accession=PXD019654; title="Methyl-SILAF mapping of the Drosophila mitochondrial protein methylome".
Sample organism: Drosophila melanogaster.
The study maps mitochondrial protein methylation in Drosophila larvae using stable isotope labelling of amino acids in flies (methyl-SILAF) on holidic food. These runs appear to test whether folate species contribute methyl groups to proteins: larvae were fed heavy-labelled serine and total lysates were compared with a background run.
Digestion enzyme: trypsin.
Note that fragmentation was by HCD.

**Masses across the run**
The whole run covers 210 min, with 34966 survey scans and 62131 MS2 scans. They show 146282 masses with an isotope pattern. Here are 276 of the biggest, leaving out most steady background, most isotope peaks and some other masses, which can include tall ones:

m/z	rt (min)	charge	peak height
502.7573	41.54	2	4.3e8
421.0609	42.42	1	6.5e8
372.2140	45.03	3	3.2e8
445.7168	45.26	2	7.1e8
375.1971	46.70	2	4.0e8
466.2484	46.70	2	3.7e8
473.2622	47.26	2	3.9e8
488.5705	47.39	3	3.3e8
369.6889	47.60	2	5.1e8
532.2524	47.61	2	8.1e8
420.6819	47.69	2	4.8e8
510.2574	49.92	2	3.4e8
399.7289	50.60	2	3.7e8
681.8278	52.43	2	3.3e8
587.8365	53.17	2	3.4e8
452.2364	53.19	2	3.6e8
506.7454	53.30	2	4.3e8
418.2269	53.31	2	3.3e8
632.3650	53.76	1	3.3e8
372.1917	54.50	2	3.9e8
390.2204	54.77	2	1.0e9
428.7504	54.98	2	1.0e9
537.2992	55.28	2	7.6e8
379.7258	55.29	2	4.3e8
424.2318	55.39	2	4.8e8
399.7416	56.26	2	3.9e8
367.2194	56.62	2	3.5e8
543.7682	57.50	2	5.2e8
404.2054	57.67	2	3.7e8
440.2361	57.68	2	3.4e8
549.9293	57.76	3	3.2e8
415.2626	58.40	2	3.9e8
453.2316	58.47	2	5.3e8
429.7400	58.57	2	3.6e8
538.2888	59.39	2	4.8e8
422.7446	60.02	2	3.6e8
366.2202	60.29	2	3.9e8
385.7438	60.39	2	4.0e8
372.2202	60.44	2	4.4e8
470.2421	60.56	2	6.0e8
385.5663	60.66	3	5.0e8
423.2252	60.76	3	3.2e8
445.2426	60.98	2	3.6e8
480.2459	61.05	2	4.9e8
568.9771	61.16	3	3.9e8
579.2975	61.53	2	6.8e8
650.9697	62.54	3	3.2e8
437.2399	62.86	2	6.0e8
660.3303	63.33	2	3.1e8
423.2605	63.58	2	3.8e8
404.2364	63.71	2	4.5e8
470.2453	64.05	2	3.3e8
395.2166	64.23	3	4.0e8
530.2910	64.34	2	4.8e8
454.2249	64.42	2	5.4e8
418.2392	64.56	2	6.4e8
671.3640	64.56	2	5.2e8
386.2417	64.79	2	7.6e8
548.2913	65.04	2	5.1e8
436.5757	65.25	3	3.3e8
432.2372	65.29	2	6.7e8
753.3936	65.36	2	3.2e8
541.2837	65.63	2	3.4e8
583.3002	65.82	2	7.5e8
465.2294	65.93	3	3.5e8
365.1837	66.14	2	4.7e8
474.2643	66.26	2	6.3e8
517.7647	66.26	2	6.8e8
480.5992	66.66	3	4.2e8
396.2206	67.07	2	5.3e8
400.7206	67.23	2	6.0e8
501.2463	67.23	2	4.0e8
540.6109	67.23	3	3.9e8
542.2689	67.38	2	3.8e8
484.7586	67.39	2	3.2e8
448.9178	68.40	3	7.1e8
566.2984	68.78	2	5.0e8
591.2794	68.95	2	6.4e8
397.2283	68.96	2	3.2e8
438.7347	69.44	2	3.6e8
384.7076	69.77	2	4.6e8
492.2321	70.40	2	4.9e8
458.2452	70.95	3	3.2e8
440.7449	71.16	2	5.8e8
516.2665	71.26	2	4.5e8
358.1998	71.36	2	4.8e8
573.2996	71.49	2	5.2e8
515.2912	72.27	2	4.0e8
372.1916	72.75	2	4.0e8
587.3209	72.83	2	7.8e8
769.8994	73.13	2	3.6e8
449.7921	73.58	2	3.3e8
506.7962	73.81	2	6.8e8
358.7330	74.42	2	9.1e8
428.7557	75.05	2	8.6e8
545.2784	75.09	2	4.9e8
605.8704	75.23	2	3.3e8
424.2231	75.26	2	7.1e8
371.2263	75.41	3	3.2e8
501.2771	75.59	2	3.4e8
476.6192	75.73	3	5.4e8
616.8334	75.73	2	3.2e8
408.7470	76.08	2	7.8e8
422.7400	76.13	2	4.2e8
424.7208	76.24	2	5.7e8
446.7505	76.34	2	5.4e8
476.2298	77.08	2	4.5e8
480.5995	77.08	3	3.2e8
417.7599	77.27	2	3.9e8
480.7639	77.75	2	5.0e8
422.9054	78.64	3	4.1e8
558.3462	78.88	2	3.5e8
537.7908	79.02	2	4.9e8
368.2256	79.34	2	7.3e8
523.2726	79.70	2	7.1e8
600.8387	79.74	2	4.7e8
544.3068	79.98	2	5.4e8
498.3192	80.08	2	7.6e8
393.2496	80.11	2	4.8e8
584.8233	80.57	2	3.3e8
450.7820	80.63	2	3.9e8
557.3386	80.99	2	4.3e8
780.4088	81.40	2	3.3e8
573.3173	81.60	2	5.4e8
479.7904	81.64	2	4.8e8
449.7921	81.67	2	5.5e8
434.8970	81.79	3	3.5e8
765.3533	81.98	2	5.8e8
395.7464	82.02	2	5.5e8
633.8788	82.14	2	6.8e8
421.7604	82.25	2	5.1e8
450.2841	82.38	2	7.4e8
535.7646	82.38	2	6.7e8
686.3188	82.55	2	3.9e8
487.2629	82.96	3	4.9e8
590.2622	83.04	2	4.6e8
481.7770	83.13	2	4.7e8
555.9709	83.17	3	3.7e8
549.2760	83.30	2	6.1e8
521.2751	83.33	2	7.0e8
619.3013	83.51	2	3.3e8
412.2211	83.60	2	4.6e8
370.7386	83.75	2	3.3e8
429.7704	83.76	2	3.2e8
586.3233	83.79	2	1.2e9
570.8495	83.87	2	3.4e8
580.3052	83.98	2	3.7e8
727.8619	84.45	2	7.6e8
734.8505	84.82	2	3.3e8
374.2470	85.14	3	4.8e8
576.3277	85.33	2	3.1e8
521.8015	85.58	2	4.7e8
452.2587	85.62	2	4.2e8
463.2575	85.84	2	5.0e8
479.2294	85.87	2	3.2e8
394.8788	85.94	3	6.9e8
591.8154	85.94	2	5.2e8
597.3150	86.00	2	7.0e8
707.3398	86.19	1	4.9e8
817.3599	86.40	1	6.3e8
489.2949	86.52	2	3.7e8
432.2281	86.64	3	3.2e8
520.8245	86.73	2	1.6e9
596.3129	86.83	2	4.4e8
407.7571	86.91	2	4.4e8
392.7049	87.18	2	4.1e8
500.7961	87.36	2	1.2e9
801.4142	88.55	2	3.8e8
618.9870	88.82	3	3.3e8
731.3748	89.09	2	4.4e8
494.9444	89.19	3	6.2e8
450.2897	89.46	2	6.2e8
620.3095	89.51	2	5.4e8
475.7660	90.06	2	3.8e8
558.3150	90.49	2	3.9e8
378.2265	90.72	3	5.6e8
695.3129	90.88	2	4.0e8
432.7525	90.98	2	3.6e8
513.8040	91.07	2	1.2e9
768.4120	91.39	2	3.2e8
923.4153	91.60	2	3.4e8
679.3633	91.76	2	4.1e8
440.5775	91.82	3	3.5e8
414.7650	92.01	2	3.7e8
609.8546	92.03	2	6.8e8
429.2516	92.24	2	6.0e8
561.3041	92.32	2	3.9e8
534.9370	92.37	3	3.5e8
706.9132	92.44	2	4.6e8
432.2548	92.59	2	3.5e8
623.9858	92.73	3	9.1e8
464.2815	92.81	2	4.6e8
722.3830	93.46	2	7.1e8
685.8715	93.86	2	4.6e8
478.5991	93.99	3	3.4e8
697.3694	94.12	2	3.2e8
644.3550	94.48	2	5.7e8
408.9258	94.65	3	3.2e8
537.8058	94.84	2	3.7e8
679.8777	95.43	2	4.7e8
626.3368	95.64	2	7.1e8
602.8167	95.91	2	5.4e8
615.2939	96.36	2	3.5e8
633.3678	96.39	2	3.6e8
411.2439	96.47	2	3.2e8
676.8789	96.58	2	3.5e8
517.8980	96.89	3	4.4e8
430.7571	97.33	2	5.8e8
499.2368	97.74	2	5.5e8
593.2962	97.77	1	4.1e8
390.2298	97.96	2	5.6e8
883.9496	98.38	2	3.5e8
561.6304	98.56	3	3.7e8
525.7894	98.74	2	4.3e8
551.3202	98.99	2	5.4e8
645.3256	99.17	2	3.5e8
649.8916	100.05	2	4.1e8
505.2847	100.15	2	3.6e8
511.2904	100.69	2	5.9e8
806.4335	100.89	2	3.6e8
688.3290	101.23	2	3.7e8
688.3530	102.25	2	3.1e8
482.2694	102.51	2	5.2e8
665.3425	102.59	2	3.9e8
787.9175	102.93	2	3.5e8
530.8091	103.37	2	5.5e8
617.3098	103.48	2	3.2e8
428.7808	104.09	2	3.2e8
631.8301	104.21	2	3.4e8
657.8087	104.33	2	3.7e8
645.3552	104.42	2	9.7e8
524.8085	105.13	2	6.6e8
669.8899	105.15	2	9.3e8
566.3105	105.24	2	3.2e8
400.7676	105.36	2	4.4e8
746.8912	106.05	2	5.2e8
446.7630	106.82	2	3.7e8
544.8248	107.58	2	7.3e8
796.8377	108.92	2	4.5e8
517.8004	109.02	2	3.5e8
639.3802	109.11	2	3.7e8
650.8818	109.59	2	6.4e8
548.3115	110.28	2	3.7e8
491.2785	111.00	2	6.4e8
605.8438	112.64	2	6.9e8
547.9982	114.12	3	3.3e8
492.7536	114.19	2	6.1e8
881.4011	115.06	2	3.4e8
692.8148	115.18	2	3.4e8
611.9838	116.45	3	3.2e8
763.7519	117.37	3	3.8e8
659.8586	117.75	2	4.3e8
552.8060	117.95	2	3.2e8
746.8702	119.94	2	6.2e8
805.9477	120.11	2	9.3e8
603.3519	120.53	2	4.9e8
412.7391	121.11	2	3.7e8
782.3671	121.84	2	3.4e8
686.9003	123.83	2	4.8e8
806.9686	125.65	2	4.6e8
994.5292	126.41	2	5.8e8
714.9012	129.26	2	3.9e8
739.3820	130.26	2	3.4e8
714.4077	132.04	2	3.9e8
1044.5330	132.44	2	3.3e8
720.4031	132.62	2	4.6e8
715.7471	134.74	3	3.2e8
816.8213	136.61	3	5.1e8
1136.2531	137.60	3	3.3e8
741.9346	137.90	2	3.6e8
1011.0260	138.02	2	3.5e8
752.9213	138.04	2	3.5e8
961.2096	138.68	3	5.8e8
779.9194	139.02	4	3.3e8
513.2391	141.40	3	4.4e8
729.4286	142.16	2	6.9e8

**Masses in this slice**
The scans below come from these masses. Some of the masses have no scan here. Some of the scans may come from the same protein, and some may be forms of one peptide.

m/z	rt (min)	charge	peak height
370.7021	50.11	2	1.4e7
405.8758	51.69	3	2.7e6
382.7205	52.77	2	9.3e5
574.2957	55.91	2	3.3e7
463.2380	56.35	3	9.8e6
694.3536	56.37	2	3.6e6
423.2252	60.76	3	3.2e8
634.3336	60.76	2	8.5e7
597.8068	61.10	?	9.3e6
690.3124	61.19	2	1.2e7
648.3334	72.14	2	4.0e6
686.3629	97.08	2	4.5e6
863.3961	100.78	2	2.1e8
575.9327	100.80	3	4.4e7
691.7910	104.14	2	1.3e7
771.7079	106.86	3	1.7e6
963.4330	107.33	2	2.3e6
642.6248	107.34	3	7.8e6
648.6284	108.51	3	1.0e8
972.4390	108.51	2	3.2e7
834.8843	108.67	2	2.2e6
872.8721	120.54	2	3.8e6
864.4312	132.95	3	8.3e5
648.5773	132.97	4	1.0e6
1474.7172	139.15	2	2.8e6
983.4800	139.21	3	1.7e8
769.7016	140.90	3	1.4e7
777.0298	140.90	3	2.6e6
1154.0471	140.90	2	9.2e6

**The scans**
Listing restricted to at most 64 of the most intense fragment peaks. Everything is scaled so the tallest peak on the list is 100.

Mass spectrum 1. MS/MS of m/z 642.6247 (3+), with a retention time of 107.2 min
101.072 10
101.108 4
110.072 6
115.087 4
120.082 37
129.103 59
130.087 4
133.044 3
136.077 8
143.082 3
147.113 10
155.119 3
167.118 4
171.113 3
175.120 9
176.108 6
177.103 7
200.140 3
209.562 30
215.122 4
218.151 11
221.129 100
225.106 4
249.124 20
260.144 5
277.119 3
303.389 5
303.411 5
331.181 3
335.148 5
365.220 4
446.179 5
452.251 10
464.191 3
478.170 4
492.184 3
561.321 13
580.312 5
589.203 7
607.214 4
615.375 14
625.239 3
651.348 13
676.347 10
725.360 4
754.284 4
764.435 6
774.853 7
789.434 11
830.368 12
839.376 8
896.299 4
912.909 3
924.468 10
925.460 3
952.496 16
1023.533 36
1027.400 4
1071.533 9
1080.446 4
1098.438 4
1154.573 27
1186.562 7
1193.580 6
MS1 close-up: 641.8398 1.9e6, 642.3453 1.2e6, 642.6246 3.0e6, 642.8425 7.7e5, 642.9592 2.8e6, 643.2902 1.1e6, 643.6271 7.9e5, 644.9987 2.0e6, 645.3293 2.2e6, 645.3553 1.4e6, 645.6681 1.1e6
Call: TFEAD(-18.01)GHDFC(+57.02)LAQSFAK [80%] / something unlisted [20%]
Source protein: Aspartate aminotransferase (Got2-RA, H5V866), if the peptide is right
Peak identities:
101.07: immonium Q
101.11: immonium K
110.07: immonium H
120.08: immonium F
129.10: y1-H2O
130.09: y1-NH3
133.04: immonium C(cam)
147.11: y1
200.14: y2-H2O
218.15: y2
221.13: a2
249.12: b2
277.12: internal FE
365.22: y3
452.25: y4
580.31: y5
651.35: y6
764.44: y7
774.85: y14(2+)
830.37: y15-H2O(2+)
839.38: y15(2+)
912.91: y16(2+)
924.47: y8
1071.53: y9
1186.56: y10

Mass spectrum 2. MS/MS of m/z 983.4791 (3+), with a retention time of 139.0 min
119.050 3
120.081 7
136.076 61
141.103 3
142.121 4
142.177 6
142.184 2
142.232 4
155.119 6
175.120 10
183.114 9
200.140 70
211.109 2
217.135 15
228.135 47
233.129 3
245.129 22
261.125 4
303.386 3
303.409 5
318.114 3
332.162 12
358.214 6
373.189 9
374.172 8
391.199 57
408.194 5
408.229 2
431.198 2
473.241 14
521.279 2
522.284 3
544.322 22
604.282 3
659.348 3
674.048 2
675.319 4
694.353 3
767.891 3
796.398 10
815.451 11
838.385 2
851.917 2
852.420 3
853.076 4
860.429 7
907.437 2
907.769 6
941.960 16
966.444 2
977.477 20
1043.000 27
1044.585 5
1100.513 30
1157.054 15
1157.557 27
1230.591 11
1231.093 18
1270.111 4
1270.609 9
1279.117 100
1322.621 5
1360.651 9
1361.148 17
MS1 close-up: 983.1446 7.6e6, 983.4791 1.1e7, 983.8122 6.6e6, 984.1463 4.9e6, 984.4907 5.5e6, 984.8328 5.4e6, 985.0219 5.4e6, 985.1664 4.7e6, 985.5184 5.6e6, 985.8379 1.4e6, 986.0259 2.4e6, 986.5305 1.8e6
Call: NLYPFIDMAYQGFATGDIDRDAQAVR at M+1 [99%]
Source protein: Aspartate aminotransferase (Got2-RA, H5V866)
Peak identities:
120.08: immonium F
136.08: immonium Y
175.12: y1
200.14: a2
211.11: b2-NH3
217.14: internal PF-CO
228.14: b2
233.13: internal YP-CO
245.13: internal PF
261.13: internal YP
318.11: internal DMA
358.21: internal PFI
373.19: b3-H2O
374.17: b3-NH3
391.20: b3
408.19: internal YPF
408.23: y7(2+)
431.20: internal IDMA
473.24: internal PFID
521.28: internal LYPF
522.28: y9(2+)
544.32: y5
604.28: internal PFIDM
659.35: y6
675.32: internal PFIDMA
694.35: y13(2+)
767.89: y14(2+)
796.40: y15(2+)
815.45: y7
851.92: y16-NH3(2+)
852.42: y16-NH3(2+) isotope
853.08: y23(3+)
860.43: y16(2+)
907.44: y24(3+)
907.77: y24(3+) isotope
941.96: y17(2+)
977.48: y18(2+)
1043.00: y19(2+)
1100.51: y20(2+)
1157.05: y21(2+)
1157.56: y21(2+) isotope
1230.59: y22(2+)
1231.09: y22(2+) isotope
1270.11: y23-H2O(2+)
1270.61: y23-NH3(2+)
1279.12: y23(2+)
1360.65: y24(2+)
1361.15: y24(2+) isotope

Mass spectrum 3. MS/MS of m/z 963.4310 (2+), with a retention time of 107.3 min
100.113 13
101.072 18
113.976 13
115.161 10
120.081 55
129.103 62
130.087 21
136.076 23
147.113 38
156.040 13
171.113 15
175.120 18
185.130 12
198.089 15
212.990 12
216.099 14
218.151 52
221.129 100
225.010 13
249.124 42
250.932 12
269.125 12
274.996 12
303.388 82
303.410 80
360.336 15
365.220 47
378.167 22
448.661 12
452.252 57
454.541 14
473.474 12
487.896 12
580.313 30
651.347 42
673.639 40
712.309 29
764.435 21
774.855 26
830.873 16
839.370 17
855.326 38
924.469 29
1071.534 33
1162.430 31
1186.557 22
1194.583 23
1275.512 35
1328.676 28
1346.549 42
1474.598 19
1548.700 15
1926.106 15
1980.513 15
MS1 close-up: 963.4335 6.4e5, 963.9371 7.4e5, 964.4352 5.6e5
Call: TFEAD(-18.01)GHDFC(+57.02)LAQSFAK [85%] / something unlisted [15%]
Source protein: Aspartate aminotransferase (Got2-RA, H5V866)
Peak identities:
101.07: immonium Q
120.08: immonium F
129.10: y1-H2O
130.09: y1-NH3
147.11: y1
185.13: internal LA
198.09: internal QS-H2O
216.10: internal QS
218.15: y2
221.13: a2
249.12: b2
365.22: y3
378.17: b3
452.25: y4
580.31: y5
651.35: y6
764.44: y7
774.86: y14(2+)
839.37: y15(2+)
855.33: b8
924.47: y8
1071.53: y9
1162.43: b10
1186.56: y10
1275.51: b11
1346.55: b12
1474.60: b13
1548.70: y14

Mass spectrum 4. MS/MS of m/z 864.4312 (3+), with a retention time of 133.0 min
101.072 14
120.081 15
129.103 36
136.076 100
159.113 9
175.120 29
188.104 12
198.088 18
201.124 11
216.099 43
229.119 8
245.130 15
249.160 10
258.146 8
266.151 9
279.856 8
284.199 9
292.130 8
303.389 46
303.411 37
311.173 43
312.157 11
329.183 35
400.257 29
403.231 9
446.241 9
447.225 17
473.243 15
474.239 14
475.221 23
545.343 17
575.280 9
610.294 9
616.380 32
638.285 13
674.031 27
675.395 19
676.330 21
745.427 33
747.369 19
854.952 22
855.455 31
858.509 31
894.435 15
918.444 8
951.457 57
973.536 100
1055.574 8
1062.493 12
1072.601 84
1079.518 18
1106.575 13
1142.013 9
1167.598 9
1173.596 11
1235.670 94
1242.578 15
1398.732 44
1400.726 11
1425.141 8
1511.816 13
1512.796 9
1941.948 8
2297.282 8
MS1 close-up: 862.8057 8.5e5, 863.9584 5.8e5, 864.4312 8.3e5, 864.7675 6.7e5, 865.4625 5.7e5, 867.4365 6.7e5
Call: KRNLYPFIDMAYQGFATGDIDR [90%]
Source protein: Aspartate aminotransferase (Got2-RA, H5V866)
Peak identities:
101.07: immonium Q
120.08: immonium F
136.08: immonium Y
175.12: y1
403.23: y3
473.24: internal PFID
575.28: y5
675.40: b5
676.33: y6
747.37: y7
894.44: y8
951.46: y9
1062.49: y10-NH3
1079.52: y10
1242.58: y11

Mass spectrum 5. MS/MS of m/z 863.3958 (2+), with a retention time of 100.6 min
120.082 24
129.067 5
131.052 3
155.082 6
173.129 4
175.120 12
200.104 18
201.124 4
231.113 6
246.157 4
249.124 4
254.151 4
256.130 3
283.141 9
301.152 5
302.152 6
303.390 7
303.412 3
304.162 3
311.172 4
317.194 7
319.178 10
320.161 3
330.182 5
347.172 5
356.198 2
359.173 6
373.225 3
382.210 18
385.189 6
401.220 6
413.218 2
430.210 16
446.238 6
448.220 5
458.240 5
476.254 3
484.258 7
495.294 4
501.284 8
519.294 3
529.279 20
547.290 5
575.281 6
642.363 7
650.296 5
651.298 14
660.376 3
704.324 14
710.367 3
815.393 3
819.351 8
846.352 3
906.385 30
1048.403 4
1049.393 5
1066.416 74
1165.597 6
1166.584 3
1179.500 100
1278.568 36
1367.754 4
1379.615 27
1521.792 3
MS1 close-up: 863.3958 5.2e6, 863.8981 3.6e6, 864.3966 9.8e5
Call: AGAFTVLC(+57.02)SDEEEAAR [99%]
Source protein: Aspartate aminotransferase (Got2-RA, H5V866)
Peak identities:
120.08: immonium F
129.07: b2
173.13: internal TV-CO
175.12: y1
200.10: b3
201.12: internal TV
231.11: internal FT-H2O
246.16: y2
249.12: internal FT
302.15: internal AFT-H2O
317.19: y3
319.18: a4
320.16: internal AFT
347.17: b4
430.21: b5-H2O
446.24: y4
448.22: b5
519.29: a6
529.28: b6-H2O
547.29: b6
575.28: y5
642.36: b7-H2O
660.38: b7
704.32: y6
819.35: y7
906.39: y8
1048.40: y9-H2O
1049.39: y9-NH3
1066.42: y9
1179.50: y10
1278.57: y11
1379.62: y12

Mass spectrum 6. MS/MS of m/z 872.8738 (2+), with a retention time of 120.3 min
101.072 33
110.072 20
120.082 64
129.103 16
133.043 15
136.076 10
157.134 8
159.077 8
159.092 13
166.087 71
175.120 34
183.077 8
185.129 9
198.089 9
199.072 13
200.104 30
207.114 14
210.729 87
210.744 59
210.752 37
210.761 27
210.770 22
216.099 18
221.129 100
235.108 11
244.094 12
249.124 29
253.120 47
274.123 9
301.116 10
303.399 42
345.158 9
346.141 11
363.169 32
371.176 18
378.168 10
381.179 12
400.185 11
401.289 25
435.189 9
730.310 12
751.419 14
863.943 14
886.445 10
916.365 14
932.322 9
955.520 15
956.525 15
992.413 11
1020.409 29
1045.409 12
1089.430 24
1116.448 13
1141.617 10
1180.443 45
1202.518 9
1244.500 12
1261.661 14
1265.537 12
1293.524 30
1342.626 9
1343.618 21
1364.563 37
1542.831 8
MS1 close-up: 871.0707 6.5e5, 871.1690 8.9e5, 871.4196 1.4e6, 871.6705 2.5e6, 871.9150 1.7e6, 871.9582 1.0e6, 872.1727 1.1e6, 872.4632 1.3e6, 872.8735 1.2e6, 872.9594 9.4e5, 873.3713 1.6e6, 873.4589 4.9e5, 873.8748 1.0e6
Call: TFEADGHDFC(+57.02)LAQSF [99%]
Source protein: Aspartate aminotransferase (Got2-RA, H5V866)
Peak identities:
101.07: immonium Q
110.07: immonium H
120.08: immonium F
133.04: immonium C(cam)
166.09: y1
221.13: a2
235.11: y2-H2O
244.09: internal ADG
249.12: b2
253.12: y2
345.16: internal C(+57.02)LA
363.17: y3-H2O
378.17: b3
381.18: y3
435.19: y4-NH3
992.41: a9
1020.41: b9
1180.44: b10
1265.54: a11
1293.52: b11
1364.56: b12

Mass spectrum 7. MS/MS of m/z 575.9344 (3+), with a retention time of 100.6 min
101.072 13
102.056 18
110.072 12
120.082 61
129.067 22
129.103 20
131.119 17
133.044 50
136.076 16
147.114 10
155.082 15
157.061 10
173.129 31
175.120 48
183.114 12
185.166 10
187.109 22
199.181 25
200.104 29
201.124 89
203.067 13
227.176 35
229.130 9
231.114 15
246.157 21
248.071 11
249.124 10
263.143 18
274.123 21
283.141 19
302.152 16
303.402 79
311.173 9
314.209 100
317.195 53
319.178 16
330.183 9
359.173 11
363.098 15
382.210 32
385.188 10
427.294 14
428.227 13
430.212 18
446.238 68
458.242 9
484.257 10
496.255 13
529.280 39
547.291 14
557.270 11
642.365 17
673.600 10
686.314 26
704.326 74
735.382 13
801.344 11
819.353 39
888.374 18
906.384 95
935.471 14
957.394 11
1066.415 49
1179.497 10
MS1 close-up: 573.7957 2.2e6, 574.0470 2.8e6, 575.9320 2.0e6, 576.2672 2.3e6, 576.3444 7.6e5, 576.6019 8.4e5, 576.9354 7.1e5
The same neutral mass as scan 5, at another charge and at about the same time. The peaks in common include that scan's y2, y3, y4, y6, y7, y8, y9 and y10.
Call: AGAFTVLC(+57.02)SDEEEAAR [99%]
Source protein: Aspartate aminotransferase (Got2-RA, H5V866)
Peak identities:
101.07: a2
102.06: immonium E
120.08: immonium F
129.07: b2
133.04: immonium C(cam)
173.13: internal TV-CO
175.12: y1
183.11: internal TV-H2O
200.10: b3
201.12: internal TV
203.07: internal SD
229.13: y2-NH3
231.11: internal FT-H2O
246.16: y2
248.07: internal C(+57.02)S
249.12: internal FT
274.12: internal LC(+57.02)
314.21: internal TVL
317.20: y3
363.10: internal C(+57.02)SD
428.23: y4-H2O
430.21: b5-H2O
446.24: y4
529.28: b6-H2O
547.29: b6
557.27: y5-H2O
642.37: b7-H2O
686.31: y6-H2O
704.33: y6
801.34: y7-H2O
819.35: y7
888.37: y8-H2O
906.38: y8
1066.42: y9
1179.50: y10

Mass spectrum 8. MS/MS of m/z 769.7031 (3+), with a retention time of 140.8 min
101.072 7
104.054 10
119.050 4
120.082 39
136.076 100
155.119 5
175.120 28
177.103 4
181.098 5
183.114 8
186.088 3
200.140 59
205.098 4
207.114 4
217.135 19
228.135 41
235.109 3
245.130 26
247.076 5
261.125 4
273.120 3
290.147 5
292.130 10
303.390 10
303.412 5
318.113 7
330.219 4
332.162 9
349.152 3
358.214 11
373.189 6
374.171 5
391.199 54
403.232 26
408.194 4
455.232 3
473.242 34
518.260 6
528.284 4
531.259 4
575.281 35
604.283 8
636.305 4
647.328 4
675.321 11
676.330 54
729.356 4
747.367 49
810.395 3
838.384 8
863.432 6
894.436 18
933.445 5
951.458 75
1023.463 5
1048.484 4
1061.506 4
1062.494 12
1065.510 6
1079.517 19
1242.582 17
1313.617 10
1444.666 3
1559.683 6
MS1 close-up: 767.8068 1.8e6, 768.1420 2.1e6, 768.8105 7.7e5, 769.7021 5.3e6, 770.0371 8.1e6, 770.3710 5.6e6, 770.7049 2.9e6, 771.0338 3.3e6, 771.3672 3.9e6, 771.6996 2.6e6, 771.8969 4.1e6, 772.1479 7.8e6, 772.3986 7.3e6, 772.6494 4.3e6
Relative to scan 4, the neutral mass is about 284.18 Da lighter. Recurring here: that scan's y3, y5, y6, y7, y8, y9, y10 and y11.
Call: NLYPFIDMAYQGFATGDIDR [99%]
Source protein: Aspartate aminotransferase (Got2-RA, H5V866)
Peak identities:
101.07: immonium Q
104.05: immonium M
120.08: immonium F
136.08: immonium Y
175.12: y1
177.10: internal GF-CO
186.09: internal QG
200.14: a2
205.10: internal GF
207.11: internal AY-CO
217.14: internal PF-CO
228.14: b2
235.11: internal AY
245.13: internal PF
247.08: internal DM
261.13: internal YP
273.12: y2-NH3
290.15: y2
292.13: internal YQ
318.11: internal DMA
349.15: internal YQG
358.21: internal PFI
373.19: b3-H2O
374.17: b3-NH3
391.20: b3
403.23: y3
408.19: internal YPF
473.24: internal PFID
518.26: y4
531.26: y10-H2O(2+)
575.28: y5
604.28: internal PFIDM
675.32: internal PFIDMA
676.33: y6
729.36: y7-H2O
747.37: y7
863.43: b7
894.44: y8
933.45: y9-H2O
951.46: y9
1048.48: b9-NH3
1061.51: y10-H2O
1062.49: y10-NH3
1065.51: b9
1079.52: y10
1242.58: y11
1313.62: y12
1444.67: y13
1559.68: y14

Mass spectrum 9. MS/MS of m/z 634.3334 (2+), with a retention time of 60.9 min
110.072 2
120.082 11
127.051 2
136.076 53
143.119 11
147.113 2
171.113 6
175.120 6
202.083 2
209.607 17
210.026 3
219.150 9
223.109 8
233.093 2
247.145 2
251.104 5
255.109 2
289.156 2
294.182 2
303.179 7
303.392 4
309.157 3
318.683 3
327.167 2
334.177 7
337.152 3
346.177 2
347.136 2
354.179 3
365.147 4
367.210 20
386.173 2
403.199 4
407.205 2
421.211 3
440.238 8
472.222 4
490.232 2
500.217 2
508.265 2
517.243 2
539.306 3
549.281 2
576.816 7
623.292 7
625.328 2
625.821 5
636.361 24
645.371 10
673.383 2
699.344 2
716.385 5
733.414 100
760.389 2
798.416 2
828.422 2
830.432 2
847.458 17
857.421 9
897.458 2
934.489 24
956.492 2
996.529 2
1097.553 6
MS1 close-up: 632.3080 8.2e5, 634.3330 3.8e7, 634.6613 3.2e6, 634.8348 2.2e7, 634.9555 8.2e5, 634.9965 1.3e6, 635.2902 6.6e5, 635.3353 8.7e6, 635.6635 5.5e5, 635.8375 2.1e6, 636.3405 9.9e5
Call: GLYSNPPVHGAR [99%]
Source protein: Aspartate aminotransferase (Got2-RA, H5V866)
Peak identities:
110.07: immonium H
136.08: immonium Y
143.12: a2
171.11: b2
175.12: y1
202.08: internal SN
223.11: internal YS-CO
233.09: internal YS-H2O
251.10: internal YS
294.18: internal PPV
303.18: y3
309.16: internal NPP
318.68: y6(2+)
334.18: b3
347.14: internal YSN-H2O
365.15: internal YSN
367.21: y7(2+)
403.20: b4-H2O
421.21: b4
440.24: y4
517.24: b5-H2O
539.31: y5
549.28: y10(2+)
625.33: p-H2O(2+)
625.82: p-NH3(2+)
636.36: y6
716.39: y7-NH3
733.41: y7
828.42: b8
830.43: y8-NH3
847.46: y8
934.49: y9
1097.55: y10

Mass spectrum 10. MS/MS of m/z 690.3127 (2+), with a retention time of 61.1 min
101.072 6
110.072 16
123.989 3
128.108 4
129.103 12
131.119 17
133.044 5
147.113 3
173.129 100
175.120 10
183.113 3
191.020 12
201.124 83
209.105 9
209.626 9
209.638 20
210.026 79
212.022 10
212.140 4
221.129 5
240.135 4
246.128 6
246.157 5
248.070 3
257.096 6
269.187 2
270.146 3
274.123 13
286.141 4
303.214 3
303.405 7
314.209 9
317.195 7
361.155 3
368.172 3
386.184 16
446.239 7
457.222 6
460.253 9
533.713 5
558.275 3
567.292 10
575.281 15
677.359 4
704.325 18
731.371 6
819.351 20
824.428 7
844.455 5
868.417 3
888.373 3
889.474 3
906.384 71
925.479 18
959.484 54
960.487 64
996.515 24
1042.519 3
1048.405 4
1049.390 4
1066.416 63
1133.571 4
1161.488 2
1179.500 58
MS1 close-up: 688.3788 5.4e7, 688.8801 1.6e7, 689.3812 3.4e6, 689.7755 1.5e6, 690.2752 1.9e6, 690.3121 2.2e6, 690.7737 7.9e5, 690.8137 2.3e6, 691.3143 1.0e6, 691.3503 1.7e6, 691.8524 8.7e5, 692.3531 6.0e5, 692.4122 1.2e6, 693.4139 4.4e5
Relative to scan 5, the neutral mass is about 346.17 Da lighter. The peaks in common include that scan's y3, y4, y5, y6, y7, y8, y9 and y10. Shifted by that mass: scan 5's b6 to 201.12 (b2 here), b7 to 314.21 (b3 here).
Call: TVLC(+57.02)SDEEEAAR [99%]
Source protein: Aspartate aminotransferase (Got2-RA, H5V866)
Peak identities:
133.04: immonium C(cam)
173.13: a2
175.12: y1
183.11: b2-H2O
201.12: b2
246.13: internal LC(+57.02)-CO
246.16: y2
248.07: internal C(+57.02)S
274.12: internal LC(+57.02)
314.21: b3
317.20: y3
361.16: internal LC(+57.02)S
446.24: y4
533.71: y9(2+)
575.28: y5
704.33: y6
819.35: y7
888.37: y8-H2O
906.38: y8
1048.41: y9-H2O
1049.39: y9-NH3
1066.42: y9
1161.49: y10-H2O
1179.50: y10

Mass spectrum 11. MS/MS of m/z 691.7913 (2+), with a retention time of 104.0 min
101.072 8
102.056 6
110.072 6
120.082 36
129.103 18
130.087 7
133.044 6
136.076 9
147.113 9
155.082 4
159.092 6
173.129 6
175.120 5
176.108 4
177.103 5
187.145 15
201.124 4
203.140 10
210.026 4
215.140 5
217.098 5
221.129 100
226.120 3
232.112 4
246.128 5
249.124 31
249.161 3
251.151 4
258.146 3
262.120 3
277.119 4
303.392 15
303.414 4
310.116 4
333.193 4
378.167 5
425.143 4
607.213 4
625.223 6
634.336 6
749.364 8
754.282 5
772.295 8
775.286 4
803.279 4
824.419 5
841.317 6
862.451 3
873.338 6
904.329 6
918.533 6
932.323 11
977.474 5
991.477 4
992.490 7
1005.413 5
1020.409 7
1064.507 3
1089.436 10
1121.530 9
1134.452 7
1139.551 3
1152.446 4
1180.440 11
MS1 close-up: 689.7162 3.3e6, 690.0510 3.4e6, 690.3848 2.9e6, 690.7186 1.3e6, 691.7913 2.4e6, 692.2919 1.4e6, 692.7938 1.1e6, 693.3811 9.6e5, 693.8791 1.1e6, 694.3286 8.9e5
Relative to scan 6, the neutral mass is about 362.16 Da lighter. Recurring here: that scan's b2, b3, b9 and b10.
Call: TFEADGHDFC(+57.02)LA [70%] / something unlisted [30%]
Source protein: Aspartate aminotransferase (Got2-RA, H5V866), if the peptide is right
Peak identities:
102.06: immonium E
110.07: immonium H
120.08: immonium F
133.04: immonium C(cam)
203.14: y2
221.13: a2
249.12: b2
277.12: internal FE
310.12: internal DGH
378.17: b3
425.14: internal DGHD
873.34: b8
1005.41: y9
1020.41: b9
1134.45: y10
1152.45: a10
1180.44: b10

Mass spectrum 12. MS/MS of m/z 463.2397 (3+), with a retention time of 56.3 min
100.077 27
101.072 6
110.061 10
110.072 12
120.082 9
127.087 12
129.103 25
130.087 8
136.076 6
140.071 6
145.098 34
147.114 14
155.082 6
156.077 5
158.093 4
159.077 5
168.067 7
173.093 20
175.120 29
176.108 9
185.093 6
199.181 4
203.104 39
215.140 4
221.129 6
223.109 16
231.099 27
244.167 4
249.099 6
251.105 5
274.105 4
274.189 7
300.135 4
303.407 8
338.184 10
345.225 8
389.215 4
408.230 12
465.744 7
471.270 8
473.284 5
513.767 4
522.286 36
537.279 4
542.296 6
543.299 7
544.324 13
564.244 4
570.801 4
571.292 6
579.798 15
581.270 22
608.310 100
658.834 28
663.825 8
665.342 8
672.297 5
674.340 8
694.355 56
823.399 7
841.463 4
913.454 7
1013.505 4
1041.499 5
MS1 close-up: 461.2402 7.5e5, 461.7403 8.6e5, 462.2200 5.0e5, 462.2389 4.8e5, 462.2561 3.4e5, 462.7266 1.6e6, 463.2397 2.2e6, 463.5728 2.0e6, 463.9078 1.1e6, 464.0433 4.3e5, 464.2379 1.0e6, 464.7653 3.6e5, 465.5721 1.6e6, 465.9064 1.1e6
Call: ATGDIDRDAQAVR [99%]
Source protein: Aspartate aminotransferase (Got2-RA, H5V866)
Peak identities:
101.07: immonium Q
145.10: a2
155.08: b2-H2O
158.09: y1-NH3
159.08: internal TG
173.09: b2
175.12: y1
274.11: internal TGD
274.19: y2
345.23: y3
408.23: y7(2+)
465.74: y8(2+)
473.28: y4
513.77: y9-NH3(2+)
522.29: y9(2+)
544.32: y5
571.29: y10-NH3(2+)
579.80: y10(2+)
608.31: y11(2+)
658.83: y12(2+)
694.36: p(2+)
913.45: y8-NH3

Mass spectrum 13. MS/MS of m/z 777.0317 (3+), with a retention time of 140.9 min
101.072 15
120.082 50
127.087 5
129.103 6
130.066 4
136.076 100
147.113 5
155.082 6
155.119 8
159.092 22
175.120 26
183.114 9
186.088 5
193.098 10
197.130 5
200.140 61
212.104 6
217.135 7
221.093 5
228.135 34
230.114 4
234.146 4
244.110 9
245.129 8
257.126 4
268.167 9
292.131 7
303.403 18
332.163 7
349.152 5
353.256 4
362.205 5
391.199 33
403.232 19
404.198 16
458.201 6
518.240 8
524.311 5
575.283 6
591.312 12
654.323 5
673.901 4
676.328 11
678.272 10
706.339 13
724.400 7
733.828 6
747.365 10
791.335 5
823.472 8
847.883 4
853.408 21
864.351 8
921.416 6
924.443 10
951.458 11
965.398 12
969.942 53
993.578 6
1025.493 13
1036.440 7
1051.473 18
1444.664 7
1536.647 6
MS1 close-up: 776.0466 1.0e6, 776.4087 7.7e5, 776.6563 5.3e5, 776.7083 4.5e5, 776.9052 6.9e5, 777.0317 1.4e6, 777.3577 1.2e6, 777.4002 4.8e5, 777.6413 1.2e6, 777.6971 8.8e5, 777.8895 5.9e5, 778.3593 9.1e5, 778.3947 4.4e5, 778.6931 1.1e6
Compared with scan 8, this peptide measures about 21.99 Da heavier. The peaks in common include scan 8's b3, y1, y3, y5, y6, y7, y9 and y13.
Call: NLYPFIDMAYQGFATGDIDR plus a sodium ion in place of a proton (+21.982 Da), site not determined [90%]
Source protein: Aspartate aminotransferase (Got2-RA, H5V866)
Peak identities:
101.07: immonium Q
120.08: immonium F
136.08: immonium Y
175.12: y1
186.09: internal QG
200.14: a2
212.10: internal ATG-H2O
217.14: internal PF-CO
228.14: b2
230.11: internal ATG
245.13: internal PF
292.13: internal YQ
349.15: internal YQG
391.20: b3
403.23: y3
404.20: internal QGFA
575.28: y5
676.33: y6
747.37: y7
791.34: y14(2+)
847.88: y15(2+)
921.42: y16(2+)
951.46: y9
969.94: y17(2+)
1051.47: y18(2+)
1444.66: y13

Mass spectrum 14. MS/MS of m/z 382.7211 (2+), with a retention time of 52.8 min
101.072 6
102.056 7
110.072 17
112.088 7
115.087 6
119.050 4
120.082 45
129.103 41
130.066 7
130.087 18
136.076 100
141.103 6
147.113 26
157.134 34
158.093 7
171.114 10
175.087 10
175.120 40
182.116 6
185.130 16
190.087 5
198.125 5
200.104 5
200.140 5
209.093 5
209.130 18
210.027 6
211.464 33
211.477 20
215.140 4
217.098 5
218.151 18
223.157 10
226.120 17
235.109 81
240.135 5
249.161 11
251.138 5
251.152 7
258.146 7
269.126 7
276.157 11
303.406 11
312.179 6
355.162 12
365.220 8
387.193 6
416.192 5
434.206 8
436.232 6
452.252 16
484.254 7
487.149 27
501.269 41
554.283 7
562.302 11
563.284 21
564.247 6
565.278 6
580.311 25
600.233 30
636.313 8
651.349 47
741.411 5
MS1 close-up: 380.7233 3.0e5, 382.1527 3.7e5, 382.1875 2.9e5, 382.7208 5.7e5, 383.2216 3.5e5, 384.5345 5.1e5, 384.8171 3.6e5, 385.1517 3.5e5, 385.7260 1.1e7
Relative to scan 3, this peptide measures about 1161.42 Da lighter. Shared peaks include that scan's y1, y2, y3, y4, y5 and y6. Moved by the same mass: scan 3's b12 to 185.13 (b2 here).
Call: LAQSFAK [99%]
Source protein: Aspartate aminotransferase (Got2-RA, H5V866)
Peak identities:
101.07: immonium Q
120.08: immonium F
129.10: y1-H2O
130.09: y1-NH3
147.11: y1
157.13: a2
185.13: b2
200.14: y2-H2O
218.15: y2
365.22: y3
434.21: internal AQSF
452.25: y4
562.30: y5-H2O
563.28: y5-NH3
580.31: y5
651.35: y6

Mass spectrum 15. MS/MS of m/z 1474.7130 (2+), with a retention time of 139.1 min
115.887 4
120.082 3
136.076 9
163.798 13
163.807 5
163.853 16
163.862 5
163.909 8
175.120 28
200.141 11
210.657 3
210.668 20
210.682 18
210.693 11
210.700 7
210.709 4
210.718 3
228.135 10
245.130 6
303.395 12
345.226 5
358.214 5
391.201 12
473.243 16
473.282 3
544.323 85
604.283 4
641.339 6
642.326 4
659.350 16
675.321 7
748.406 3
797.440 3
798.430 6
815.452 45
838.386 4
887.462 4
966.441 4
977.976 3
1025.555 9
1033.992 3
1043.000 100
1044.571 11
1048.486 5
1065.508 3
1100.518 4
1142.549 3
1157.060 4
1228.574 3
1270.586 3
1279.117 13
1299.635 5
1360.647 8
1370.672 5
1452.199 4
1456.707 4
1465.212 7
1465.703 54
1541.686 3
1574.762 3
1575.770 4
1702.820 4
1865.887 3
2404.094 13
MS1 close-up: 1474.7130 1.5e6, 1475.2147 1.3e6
Call: NLYPFIDMAYQGFATGDIDRDAQAVR at M+1 [99%]
Source protein: Aspartate aminotransferase (Got2-RA, H5V866)
Peak identities:
120.08: immonium F
136.08: immonium Y
175.12: y1
200.14: a2
228.14: b2
245.13: internal PF
345.23: y3
358.21: internal PFI
391.20: b3
473.24: internal PFID
473.28: y4
544.32: y5
604.28: internal PFIDM
641.34: y6-H2O
642.33: y6-NH3
659.35: y6
675.32: internal PFIDMA
748.41: b6
797.44: y7-H2O
798.43: y7-NH3
815.45: y7
1025.56: y9-H2O
1033.99: y19-H2O(2+)
1043.00: y19(2+)
1048.49: b9-NH3
1065.51: b9
1100.52: y20(2+)
1157.06: y21(2+)
1228.57: b10
1279.12: y23(2+)
1299.64: y12-NH3
1360.65: y24(2+)
1370.67: y13-NH3
1465.21: p-H2O(2+)
1465.70: p-NH3(2+)
1574.76: y15-NH3
1575.77: y15-NH3 isotope
1702.82: y16-NH3
1865.89: y17-NH3
2404.09: b21

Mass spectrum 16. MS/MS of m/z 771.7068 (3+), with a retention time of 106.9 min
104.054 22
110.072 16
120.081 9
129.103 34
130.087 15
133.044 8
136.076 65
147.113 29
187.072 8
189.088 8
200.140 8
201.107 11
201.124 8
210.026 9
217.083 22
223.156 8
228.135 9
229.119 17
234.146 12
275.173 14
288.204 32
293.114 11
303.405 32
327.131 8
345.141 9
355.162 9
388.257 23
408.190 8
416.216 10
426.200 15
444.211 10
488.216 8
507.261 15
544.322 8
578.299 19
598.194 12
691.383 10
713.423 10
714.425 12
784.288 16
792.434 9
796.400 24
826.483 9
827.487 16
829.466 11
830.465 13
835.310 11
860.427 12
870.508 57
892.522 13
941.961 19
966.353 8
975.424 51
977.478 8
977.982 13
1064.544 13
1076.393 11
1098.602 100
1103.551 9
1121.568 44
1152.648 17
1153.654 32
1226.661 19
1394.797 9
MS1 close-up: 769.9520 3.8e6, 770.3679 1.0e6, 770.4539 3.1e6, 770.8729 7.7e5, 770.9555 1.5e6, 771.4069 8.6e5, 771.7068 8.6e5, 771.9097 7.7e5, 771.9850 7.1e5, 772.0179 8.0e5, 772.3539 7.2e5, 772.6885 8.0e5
Call: IDMAYQGFATGDIDRDAQAVR [90%]
Source protein: Aspartate aminotransferase (Got2-RA, H5V866)
Peak identities:
104.05: immonium M
120.08: immonium F
136.08: immonium Y
201.12: a2
229.12: b2
544.32: y5
796.40: y15(2+)
860.43: y16(2+)
941.96: y17(2+)
977.48: y18(2+)
977.98: y18(2+) isotope

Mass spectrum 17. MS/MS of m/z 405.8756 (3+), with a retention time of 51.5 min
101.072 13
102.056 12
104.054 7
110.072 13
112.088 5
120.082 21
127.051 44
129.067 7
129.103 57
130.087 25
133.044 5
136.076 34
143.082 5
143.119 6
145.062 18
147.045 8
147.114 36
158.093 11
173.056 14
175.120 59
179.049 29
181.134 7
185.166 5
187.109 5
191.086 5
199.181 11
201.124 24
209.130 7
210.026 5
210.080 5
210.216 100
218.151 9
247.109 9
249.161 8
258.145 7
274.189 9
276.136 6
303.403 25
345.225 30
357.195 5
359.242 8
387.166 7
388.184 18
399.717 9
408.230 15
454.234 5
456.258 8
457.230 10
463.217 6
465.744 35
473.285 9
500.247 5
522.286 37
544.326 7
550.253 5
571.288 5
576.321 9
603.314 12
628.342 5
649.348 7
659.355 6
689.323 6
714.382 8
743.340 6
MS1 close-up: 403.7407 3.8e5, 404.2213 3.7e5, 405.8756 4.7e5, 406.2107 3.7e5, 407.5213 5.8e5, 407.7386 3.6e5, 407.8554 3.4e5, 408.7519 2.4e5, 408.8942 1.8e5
Relative to scan 12, the neutral mass is about 172.09 Da lighter. Recurring here: that scan's y1, y2, y3, y4, y5, y7(2+), y8(2+) and y9(2+).
Call: GDIDRDAQAVR [99%]
Source protein: Aspartate aminotransferase (Got2-RA, H5V866)
Peak identities:
101.07: immonium Q
112.09: immonium R-NH3
145.06: a2
158.09: y1-NH3
173.06: b2
175.12: y1
258.15: a3
274.19: y2
345.23: y3
387.17: internal DRD
399.72: y7-NH3(2+)
408.23: y7(2+)
456.26: y4-NH3
457.23: y8-NH3(2+)
465.74: y8(2+)
473.29: y4
500.25: internal DIDR
522.29: y9(2+)
544.33: y5
571.29: y10-NH3(2+)
659.36: y6
743.34: b7

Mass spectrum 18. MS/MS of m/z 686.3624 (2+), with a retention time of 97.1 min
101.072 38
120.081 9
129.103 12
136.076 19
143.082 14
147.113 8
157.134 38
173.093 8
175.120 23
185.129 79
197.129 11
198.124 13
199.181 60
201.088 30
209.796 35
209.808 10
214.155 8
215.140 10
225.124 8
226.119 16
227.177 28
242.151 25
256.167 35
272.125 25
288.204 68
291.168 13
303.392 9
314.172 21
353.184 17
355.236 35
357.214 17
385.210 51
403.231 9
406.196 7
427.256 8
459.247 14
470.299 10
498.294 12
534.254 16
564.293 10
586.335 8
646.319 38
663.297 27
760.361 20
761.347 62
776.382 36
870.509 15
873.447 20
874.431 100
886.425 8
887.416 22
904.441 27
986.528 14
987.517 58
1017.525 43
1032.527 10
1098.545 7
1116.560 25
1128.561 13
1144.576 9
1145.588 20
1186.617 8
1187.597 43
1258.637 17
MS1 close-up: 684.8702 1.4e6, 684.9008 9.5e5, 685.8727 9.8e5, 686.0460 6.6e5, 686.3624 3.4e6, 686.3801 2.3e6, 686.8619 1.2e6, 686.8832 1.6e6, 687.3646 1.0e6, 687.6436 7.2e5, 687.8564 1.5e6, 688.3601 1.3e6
Call: IAAEILN(+0.98)NEDLR [98%]
Source protein: Aspartate aminotransferase (Got2-RA, H5V866)
Peak identities:
143.08: internal AA
157.13: a2
173.09: internal AE-CO
175.12: y1
185.13: b2
199.18: internal IL-CO
201.09: internal AE
227.18: internal IL
256.17: b3
272.13: internal AAE
288.20: y2
314.17: internal AEI
357.21: a4
385.21: b4
403.23: y3
427.26: internal AEIL
470.30: a5
498.29: b5
646.32: y5
761.35: y6
874.43: y7
987.52: y8
1098.55: y9-H2O
1116.56: y9
1187.60: y10
1258.64: y11

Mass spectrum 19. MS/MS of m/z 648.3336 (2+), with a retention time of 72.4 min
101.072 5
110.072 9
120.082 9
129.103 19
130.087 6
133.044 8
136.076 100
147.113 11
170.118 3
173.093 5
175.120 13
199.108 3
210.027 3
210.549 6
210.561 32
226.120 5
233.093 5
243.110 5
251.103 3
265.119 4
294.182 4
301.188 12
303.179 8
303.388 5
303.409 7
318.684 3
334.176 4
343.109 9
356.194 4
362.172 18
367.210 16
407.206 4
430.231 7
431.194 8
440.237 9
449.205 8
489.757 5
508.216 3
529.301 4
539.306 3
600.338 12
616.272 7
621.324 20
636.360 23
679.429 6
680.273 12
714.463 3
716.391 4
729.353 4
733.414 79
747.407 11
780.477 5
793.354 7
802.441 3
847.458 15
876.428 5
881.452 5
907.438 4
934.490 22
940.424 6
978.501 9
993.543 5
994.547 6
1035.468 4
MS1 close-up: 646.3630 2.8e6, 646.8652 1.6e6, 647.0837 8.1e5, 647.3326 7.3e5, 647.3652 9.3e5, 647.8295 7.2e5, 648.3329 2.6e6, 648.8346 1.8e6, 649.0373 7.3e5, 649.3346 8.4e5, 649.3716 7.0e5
Compared with scan 9, this peptide measures about 28.00 Da heavier. The peaks in common include that scan's y4, y5, y6, y6(2+), y7, y7(2+), y8 and y9. Shifted by that mass: scan 9's b2 to 199.11, b3 to 362.17, b4 to 449.21.
Call: (+27.99)-GLYSNPPVHGAR [85%] / something unlisted [15%]
Source protein: Aspartate aminotransferase (Got2-RA, H5V866)
Peak identities:
110.07: immonium H
136.08: immonium Y
175.12: y1
199.11: b2
233.09: internal YS-H2O
251.10: internal YS
294.18: internal PPV
303.18: y3
318.68: y6(2+)
334.18: a3
362.17: b3
367.21: y7(2+)
431.19: b4-H2O
440.24: y4
449.21: b4
539.31: y5
636.36: y6
716.39: y7-NH3
733.41: y7
847.46: y8
934.49: y9

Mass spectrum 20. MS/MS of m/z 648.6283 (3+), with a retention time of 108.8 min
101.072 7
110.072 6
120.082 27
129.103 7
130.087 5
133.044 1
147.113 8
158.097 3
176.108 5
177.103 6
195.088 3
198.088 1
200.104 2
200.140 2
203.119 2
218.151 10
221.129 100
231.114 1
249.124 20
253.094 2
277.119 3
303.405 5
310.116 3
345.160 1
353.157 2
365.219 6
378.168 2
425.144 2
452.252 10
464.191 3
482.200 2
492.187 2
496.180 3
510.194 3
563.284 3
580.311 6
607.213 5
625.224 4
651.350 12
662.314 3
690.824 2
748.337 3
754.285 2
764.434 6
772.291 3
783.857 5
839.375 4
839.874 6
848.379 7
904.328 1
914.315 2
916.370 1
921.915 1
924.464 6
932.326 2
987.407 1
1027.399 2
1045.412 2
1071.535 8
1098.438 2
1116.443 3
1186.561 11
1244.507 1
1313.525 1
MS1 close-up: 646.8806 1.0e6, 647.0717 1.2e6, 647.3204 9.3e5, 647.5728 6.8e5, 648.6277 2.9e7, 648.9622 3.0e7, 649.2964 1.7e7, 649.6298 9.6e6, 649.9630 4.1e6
Against scan 3, this peptide measures about 18.02 Da heavier. The peaks in common include that scan's y3, y4, y5, y6, y7, y8, y9 and y10. Shifted by that mass, divided by the ion's charge: scan 3's y14(2+) to 783.86, y15(2+) to 848.38.
Call: TFEADGHDFC(+57.02)LAQSFAK [99%]
Source protein: Aspartate aminotransferase (Got2-RA, H5V866)
Peak identities:
101.07: immonium Q
110.07: immonium H
120.08: immonium F
129.10: y1-H2O
130.09: y1-NH3
133.04: immonium C(cam)
147.11: y1
195.09: internal GH
200.10: internal AQ
200.14: y2-H2O
218.15: y2
221.13: a2
231.11: b2-H2O
249.12: b2
253.09: internal HD
277.12: internal FE
310.12: internal DGH
345.16: internal C(+57.02)LA
365.22: y3
378.17: b3
425.14: internal DGHD
452.25: y4
563.28: y5-NH3
580.31: y5
651.35: y6
662.31: y11(2+)
690.82: y12(2+)
748.34: y13(2+)
764.43: y7
783.86: y14(2+)
839.38: y15-H2O(2+)
839.87: y15-NH3(2+)
848.38: y15(2+)
921.92: y16(2+)
924.46: y8
1071.54: y9
1186.56: y10

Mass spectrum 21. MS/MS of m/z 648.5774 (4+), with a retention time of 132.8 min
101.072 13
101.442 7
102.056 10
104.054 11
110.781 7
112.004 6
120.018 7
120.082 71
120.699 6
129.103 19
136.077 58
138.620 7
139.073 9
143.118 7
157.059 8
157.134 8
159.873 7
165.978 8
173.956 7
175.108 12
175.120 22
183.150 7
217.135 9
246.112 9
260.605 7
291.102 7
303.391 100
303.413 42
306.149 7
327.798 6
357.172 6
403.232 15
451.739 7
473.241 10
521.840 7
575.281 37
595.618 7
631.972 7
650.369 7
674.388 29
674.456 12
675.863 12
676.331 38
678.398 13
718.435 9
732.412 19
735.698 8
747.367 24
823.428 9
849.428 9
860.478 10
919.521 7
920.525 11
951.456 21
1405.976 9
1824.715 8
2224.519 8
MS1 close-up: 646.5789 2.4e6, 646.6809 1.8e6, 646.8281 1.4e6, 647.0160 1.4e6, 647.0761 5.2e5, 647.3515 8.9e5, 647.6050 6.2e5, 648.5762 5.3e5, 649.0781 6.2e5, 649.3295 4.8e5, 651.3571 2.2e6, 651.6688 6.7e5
Same neutral mass as scan 4, at another charge and at about the same time. Shared peaks include scan 4's y1, y3, y5, y6, y7 and y9.
Call: KRNLYPFIDMAYQGFATGDIDR [90%]
Source protein: Aspartate aminotransferase (Got2-RA, H5V866)
Peak identities:
101.07: immonium Q
104.05: immonium M
120.08: immonium F
136.08: immonium Y
175.12: y1
403.23: y3
473.24: internal PFID
575.28: y5
676.33: y6
747.37: y7
849.43: b14(2+)
919.52: b7
951.46: y9

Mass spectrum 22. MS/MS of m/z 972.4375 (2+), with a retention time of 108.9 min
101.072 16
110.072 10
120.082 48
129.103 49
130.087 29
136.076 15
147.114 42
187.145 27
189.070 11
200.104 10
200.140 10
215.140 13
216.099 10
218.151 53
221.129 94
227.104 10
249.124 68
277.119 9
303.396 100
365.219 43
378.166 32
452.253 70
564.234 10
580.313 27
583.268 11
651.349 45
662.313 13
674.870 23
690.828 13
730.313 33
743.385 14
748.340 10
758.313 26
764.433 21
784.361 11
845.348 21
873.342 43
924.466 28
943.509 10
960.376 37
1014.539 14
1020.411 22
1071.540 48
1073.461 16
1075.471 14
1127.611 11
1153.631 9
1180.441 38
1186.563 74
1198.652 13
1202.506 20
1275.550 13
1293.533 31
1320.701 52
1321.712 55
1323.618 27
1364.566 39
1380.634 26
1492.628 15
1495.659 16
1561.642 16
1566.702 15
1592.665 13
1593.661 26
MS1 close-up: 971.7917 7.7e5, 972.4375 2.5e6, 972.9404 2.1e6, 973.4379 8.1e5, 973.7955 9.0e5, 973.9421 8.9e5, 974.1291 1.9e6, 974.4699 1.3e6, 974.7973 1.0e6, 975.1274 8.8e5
Same neutral mass as scan 20, at another charge and at about the same time. Shared peaks include scan 20's y6, y7, y8, y9, y10, y11(2+), y12(2+) and y13(2+).
Call: TFEADGHDFC(+57.02)LAQSFAK [99%]
Source protein: Aspartate aminotransferase (Got2-RA, H5V866)
Peak identities:
101.07: immonium Q
110.07: immonium H
120.08: immonium F
129.10: y1-H2O
130.09: y1-NH3
147.11: y1
200.10: internal AQ
200.14: y2-H2O
216.10: internal QS
218.15: y2
221.13: a2
249.12: b2
277.12: internal FE
365.22: y3
378.17: b3
452.25: y4
564.23: b5
580.31: y5
651.35: y6
662.31: y11(2+)
690.83: y12(2+)
748.34: y13(2+)
758.31: b7
764.43: y7
845.35: a8
873.34: b8
924.47: y8
1020.41: b9
1071.54: y9
1180.44: b10
1186.56: y10
1293.53: b11
1323.62: y11
1364.57: b12
1380.63: y12
1492.63: b13
1495.66: y13
1561.64: b14-H2O
1566.70: y14

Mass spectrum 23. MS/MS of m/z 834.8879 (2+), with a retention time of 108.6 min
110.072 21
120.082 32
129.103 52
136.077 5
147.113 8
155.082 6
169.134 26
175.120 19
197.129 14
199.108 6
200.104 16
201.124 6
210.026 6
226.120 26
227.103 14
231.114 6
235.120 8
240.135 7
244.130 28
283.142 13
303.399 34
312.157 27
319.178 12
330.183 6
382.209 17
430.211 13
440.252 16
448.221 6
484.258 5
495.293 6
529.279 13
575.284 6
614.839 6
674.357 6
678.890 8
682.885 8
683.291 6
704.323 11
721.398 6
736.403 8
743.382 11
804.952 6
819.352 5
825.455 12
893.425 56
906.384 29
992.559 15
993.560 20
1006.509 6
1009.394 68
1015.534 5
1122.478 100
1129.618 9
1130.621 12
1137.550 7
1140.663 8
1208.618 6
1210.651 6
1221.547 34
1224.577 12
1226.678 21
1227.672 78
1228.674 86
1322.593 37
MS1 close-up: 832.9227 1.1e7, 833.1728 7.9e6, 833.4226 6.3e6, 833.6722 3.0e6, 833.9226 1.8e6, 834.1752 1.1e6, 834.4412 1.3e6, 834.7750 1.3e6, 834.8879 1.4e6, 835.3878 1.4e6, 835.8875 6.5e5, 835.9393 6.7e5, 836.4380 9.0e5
Relative to scan 5, this peptide measures about 57.02 Da lighter. Recurring here: that scan's b3, b5, y1, y5, y6, y7 and y8. Moved by the same mass: that scan's y9 to 1009.39, y10 to 1122.48, y11 to 1221.55, y12 to 1322.59.
Call: AGAFTVLCSDEEEAAR [99%]
Source protein: Aspartate aminotransferase (Got2-RA, H5V866)
Peak identities:
120.08: immonium F
175.12: y1
200.10: b3
430.21: b5-H2O
448.22: b5
529.28: b6-H2O
575.28: y5
704.32: y6
819.35: y7
906.38: y8
1009.39: y9
1122.48: y10
1221.55: y11
1322.59: y12

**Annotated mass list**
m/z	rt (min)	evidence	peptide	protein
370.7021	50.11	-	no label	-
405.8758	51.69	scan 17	GDIDRDAQAVR	Got2-RA
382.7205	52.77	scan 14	LAQSFAK	Got2-RA
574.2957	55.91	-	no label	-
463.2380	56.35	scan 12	ATGDIDRDAQAVR	Got2-RA
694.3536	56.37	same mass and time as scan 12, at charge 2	ATGDIDRDAQAVR	Got2-RA
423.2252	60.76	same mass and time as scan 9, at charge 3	GLYSNPPVHGAR	Got2-RA
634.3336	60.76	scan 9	GLYSNPPVHGAR	Got2-RA
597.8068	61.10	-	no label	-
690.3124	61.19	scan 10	TVLC(+57.02)SDEEEAAR	Got2-RA
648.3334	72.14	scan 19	(+27.99)-GLYSNPPVHGAR	Got2-RA
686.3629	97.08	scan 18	IAAEILN(+0.98)NEDLR	Got2-RA
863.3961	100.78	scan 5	AGAFTVLC(+57.02)SDEEEAAR	Got2-RA
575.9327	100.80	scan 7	AGAFTVLC(+57.02)SDEEEAAR	Got2-RA
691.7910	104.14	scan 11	TFEADGHDFC(+57.02)LA (uncertain)	Got2-RA, if the peptide is right
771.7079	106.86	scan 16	IDMAYQGFATGDIDRDAQAVR	Got2-RA
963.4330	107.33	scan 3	TFEAD(-18.01)GHDFC(+57.02)LAQSFAK	Got2-RA
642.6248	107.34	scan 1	TFEAD(-18.01)GHDFC(+57.02)LAQSFAK (uncertain)	Got2-RA, if the peptide is right
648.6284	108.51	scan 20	TFEADGHDFC(+57.02)LAQSFAK	Got2-RA
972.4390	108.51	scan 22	TFEADGHDFC(+57.02)LAQSFAK	Got2-RA
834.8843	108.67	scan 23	AGAFTVLCSDEEEAAR	Got2-RA
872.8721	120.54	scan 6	TFEADGHDFC(+57.02)LAQSF	Got2-RA
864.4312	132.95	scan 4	KRNLYPFIDMAYQGFATGDIDR	Got2-RA
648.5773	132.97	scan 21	KRNLYPFIDMAYQGFATGDIDR	Got2-RA
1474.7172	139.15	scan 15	NLYPFIDMAYQGFATGDIDRDAQAVR at M+1	Got2-RA
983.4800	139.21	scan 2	NLYPFIDMAYQGFATGDIDRDAQAVR at M+1	Got2-RA
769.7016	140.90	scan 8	NLYPFIDMAYQGFATGDIDR	Got2-RA
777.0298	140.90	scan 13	NLYPFIDMAYQGFATGDIDR with a sodium ion in place of a proton (+21.982 Da); the site is not settled	Got2-RA
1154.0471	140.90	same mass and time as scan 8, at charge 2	NLYPFIDMAYQGFATGDIDR	Got2-RA

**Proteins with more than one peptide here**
- Scans 2, 3, 4, 5, 6, 7, 8, 9, 10, 12, 13, 14, 15, 16, 17, 18, 19, 20, 21, 22 and 23: 13 peptides of Aspartate aminotransferase (Got2-RA, H5V866). These scans cover residues 237-281, 290-305 and 316-339 of its 432 residues. Scans 1 and 11 may belong here too.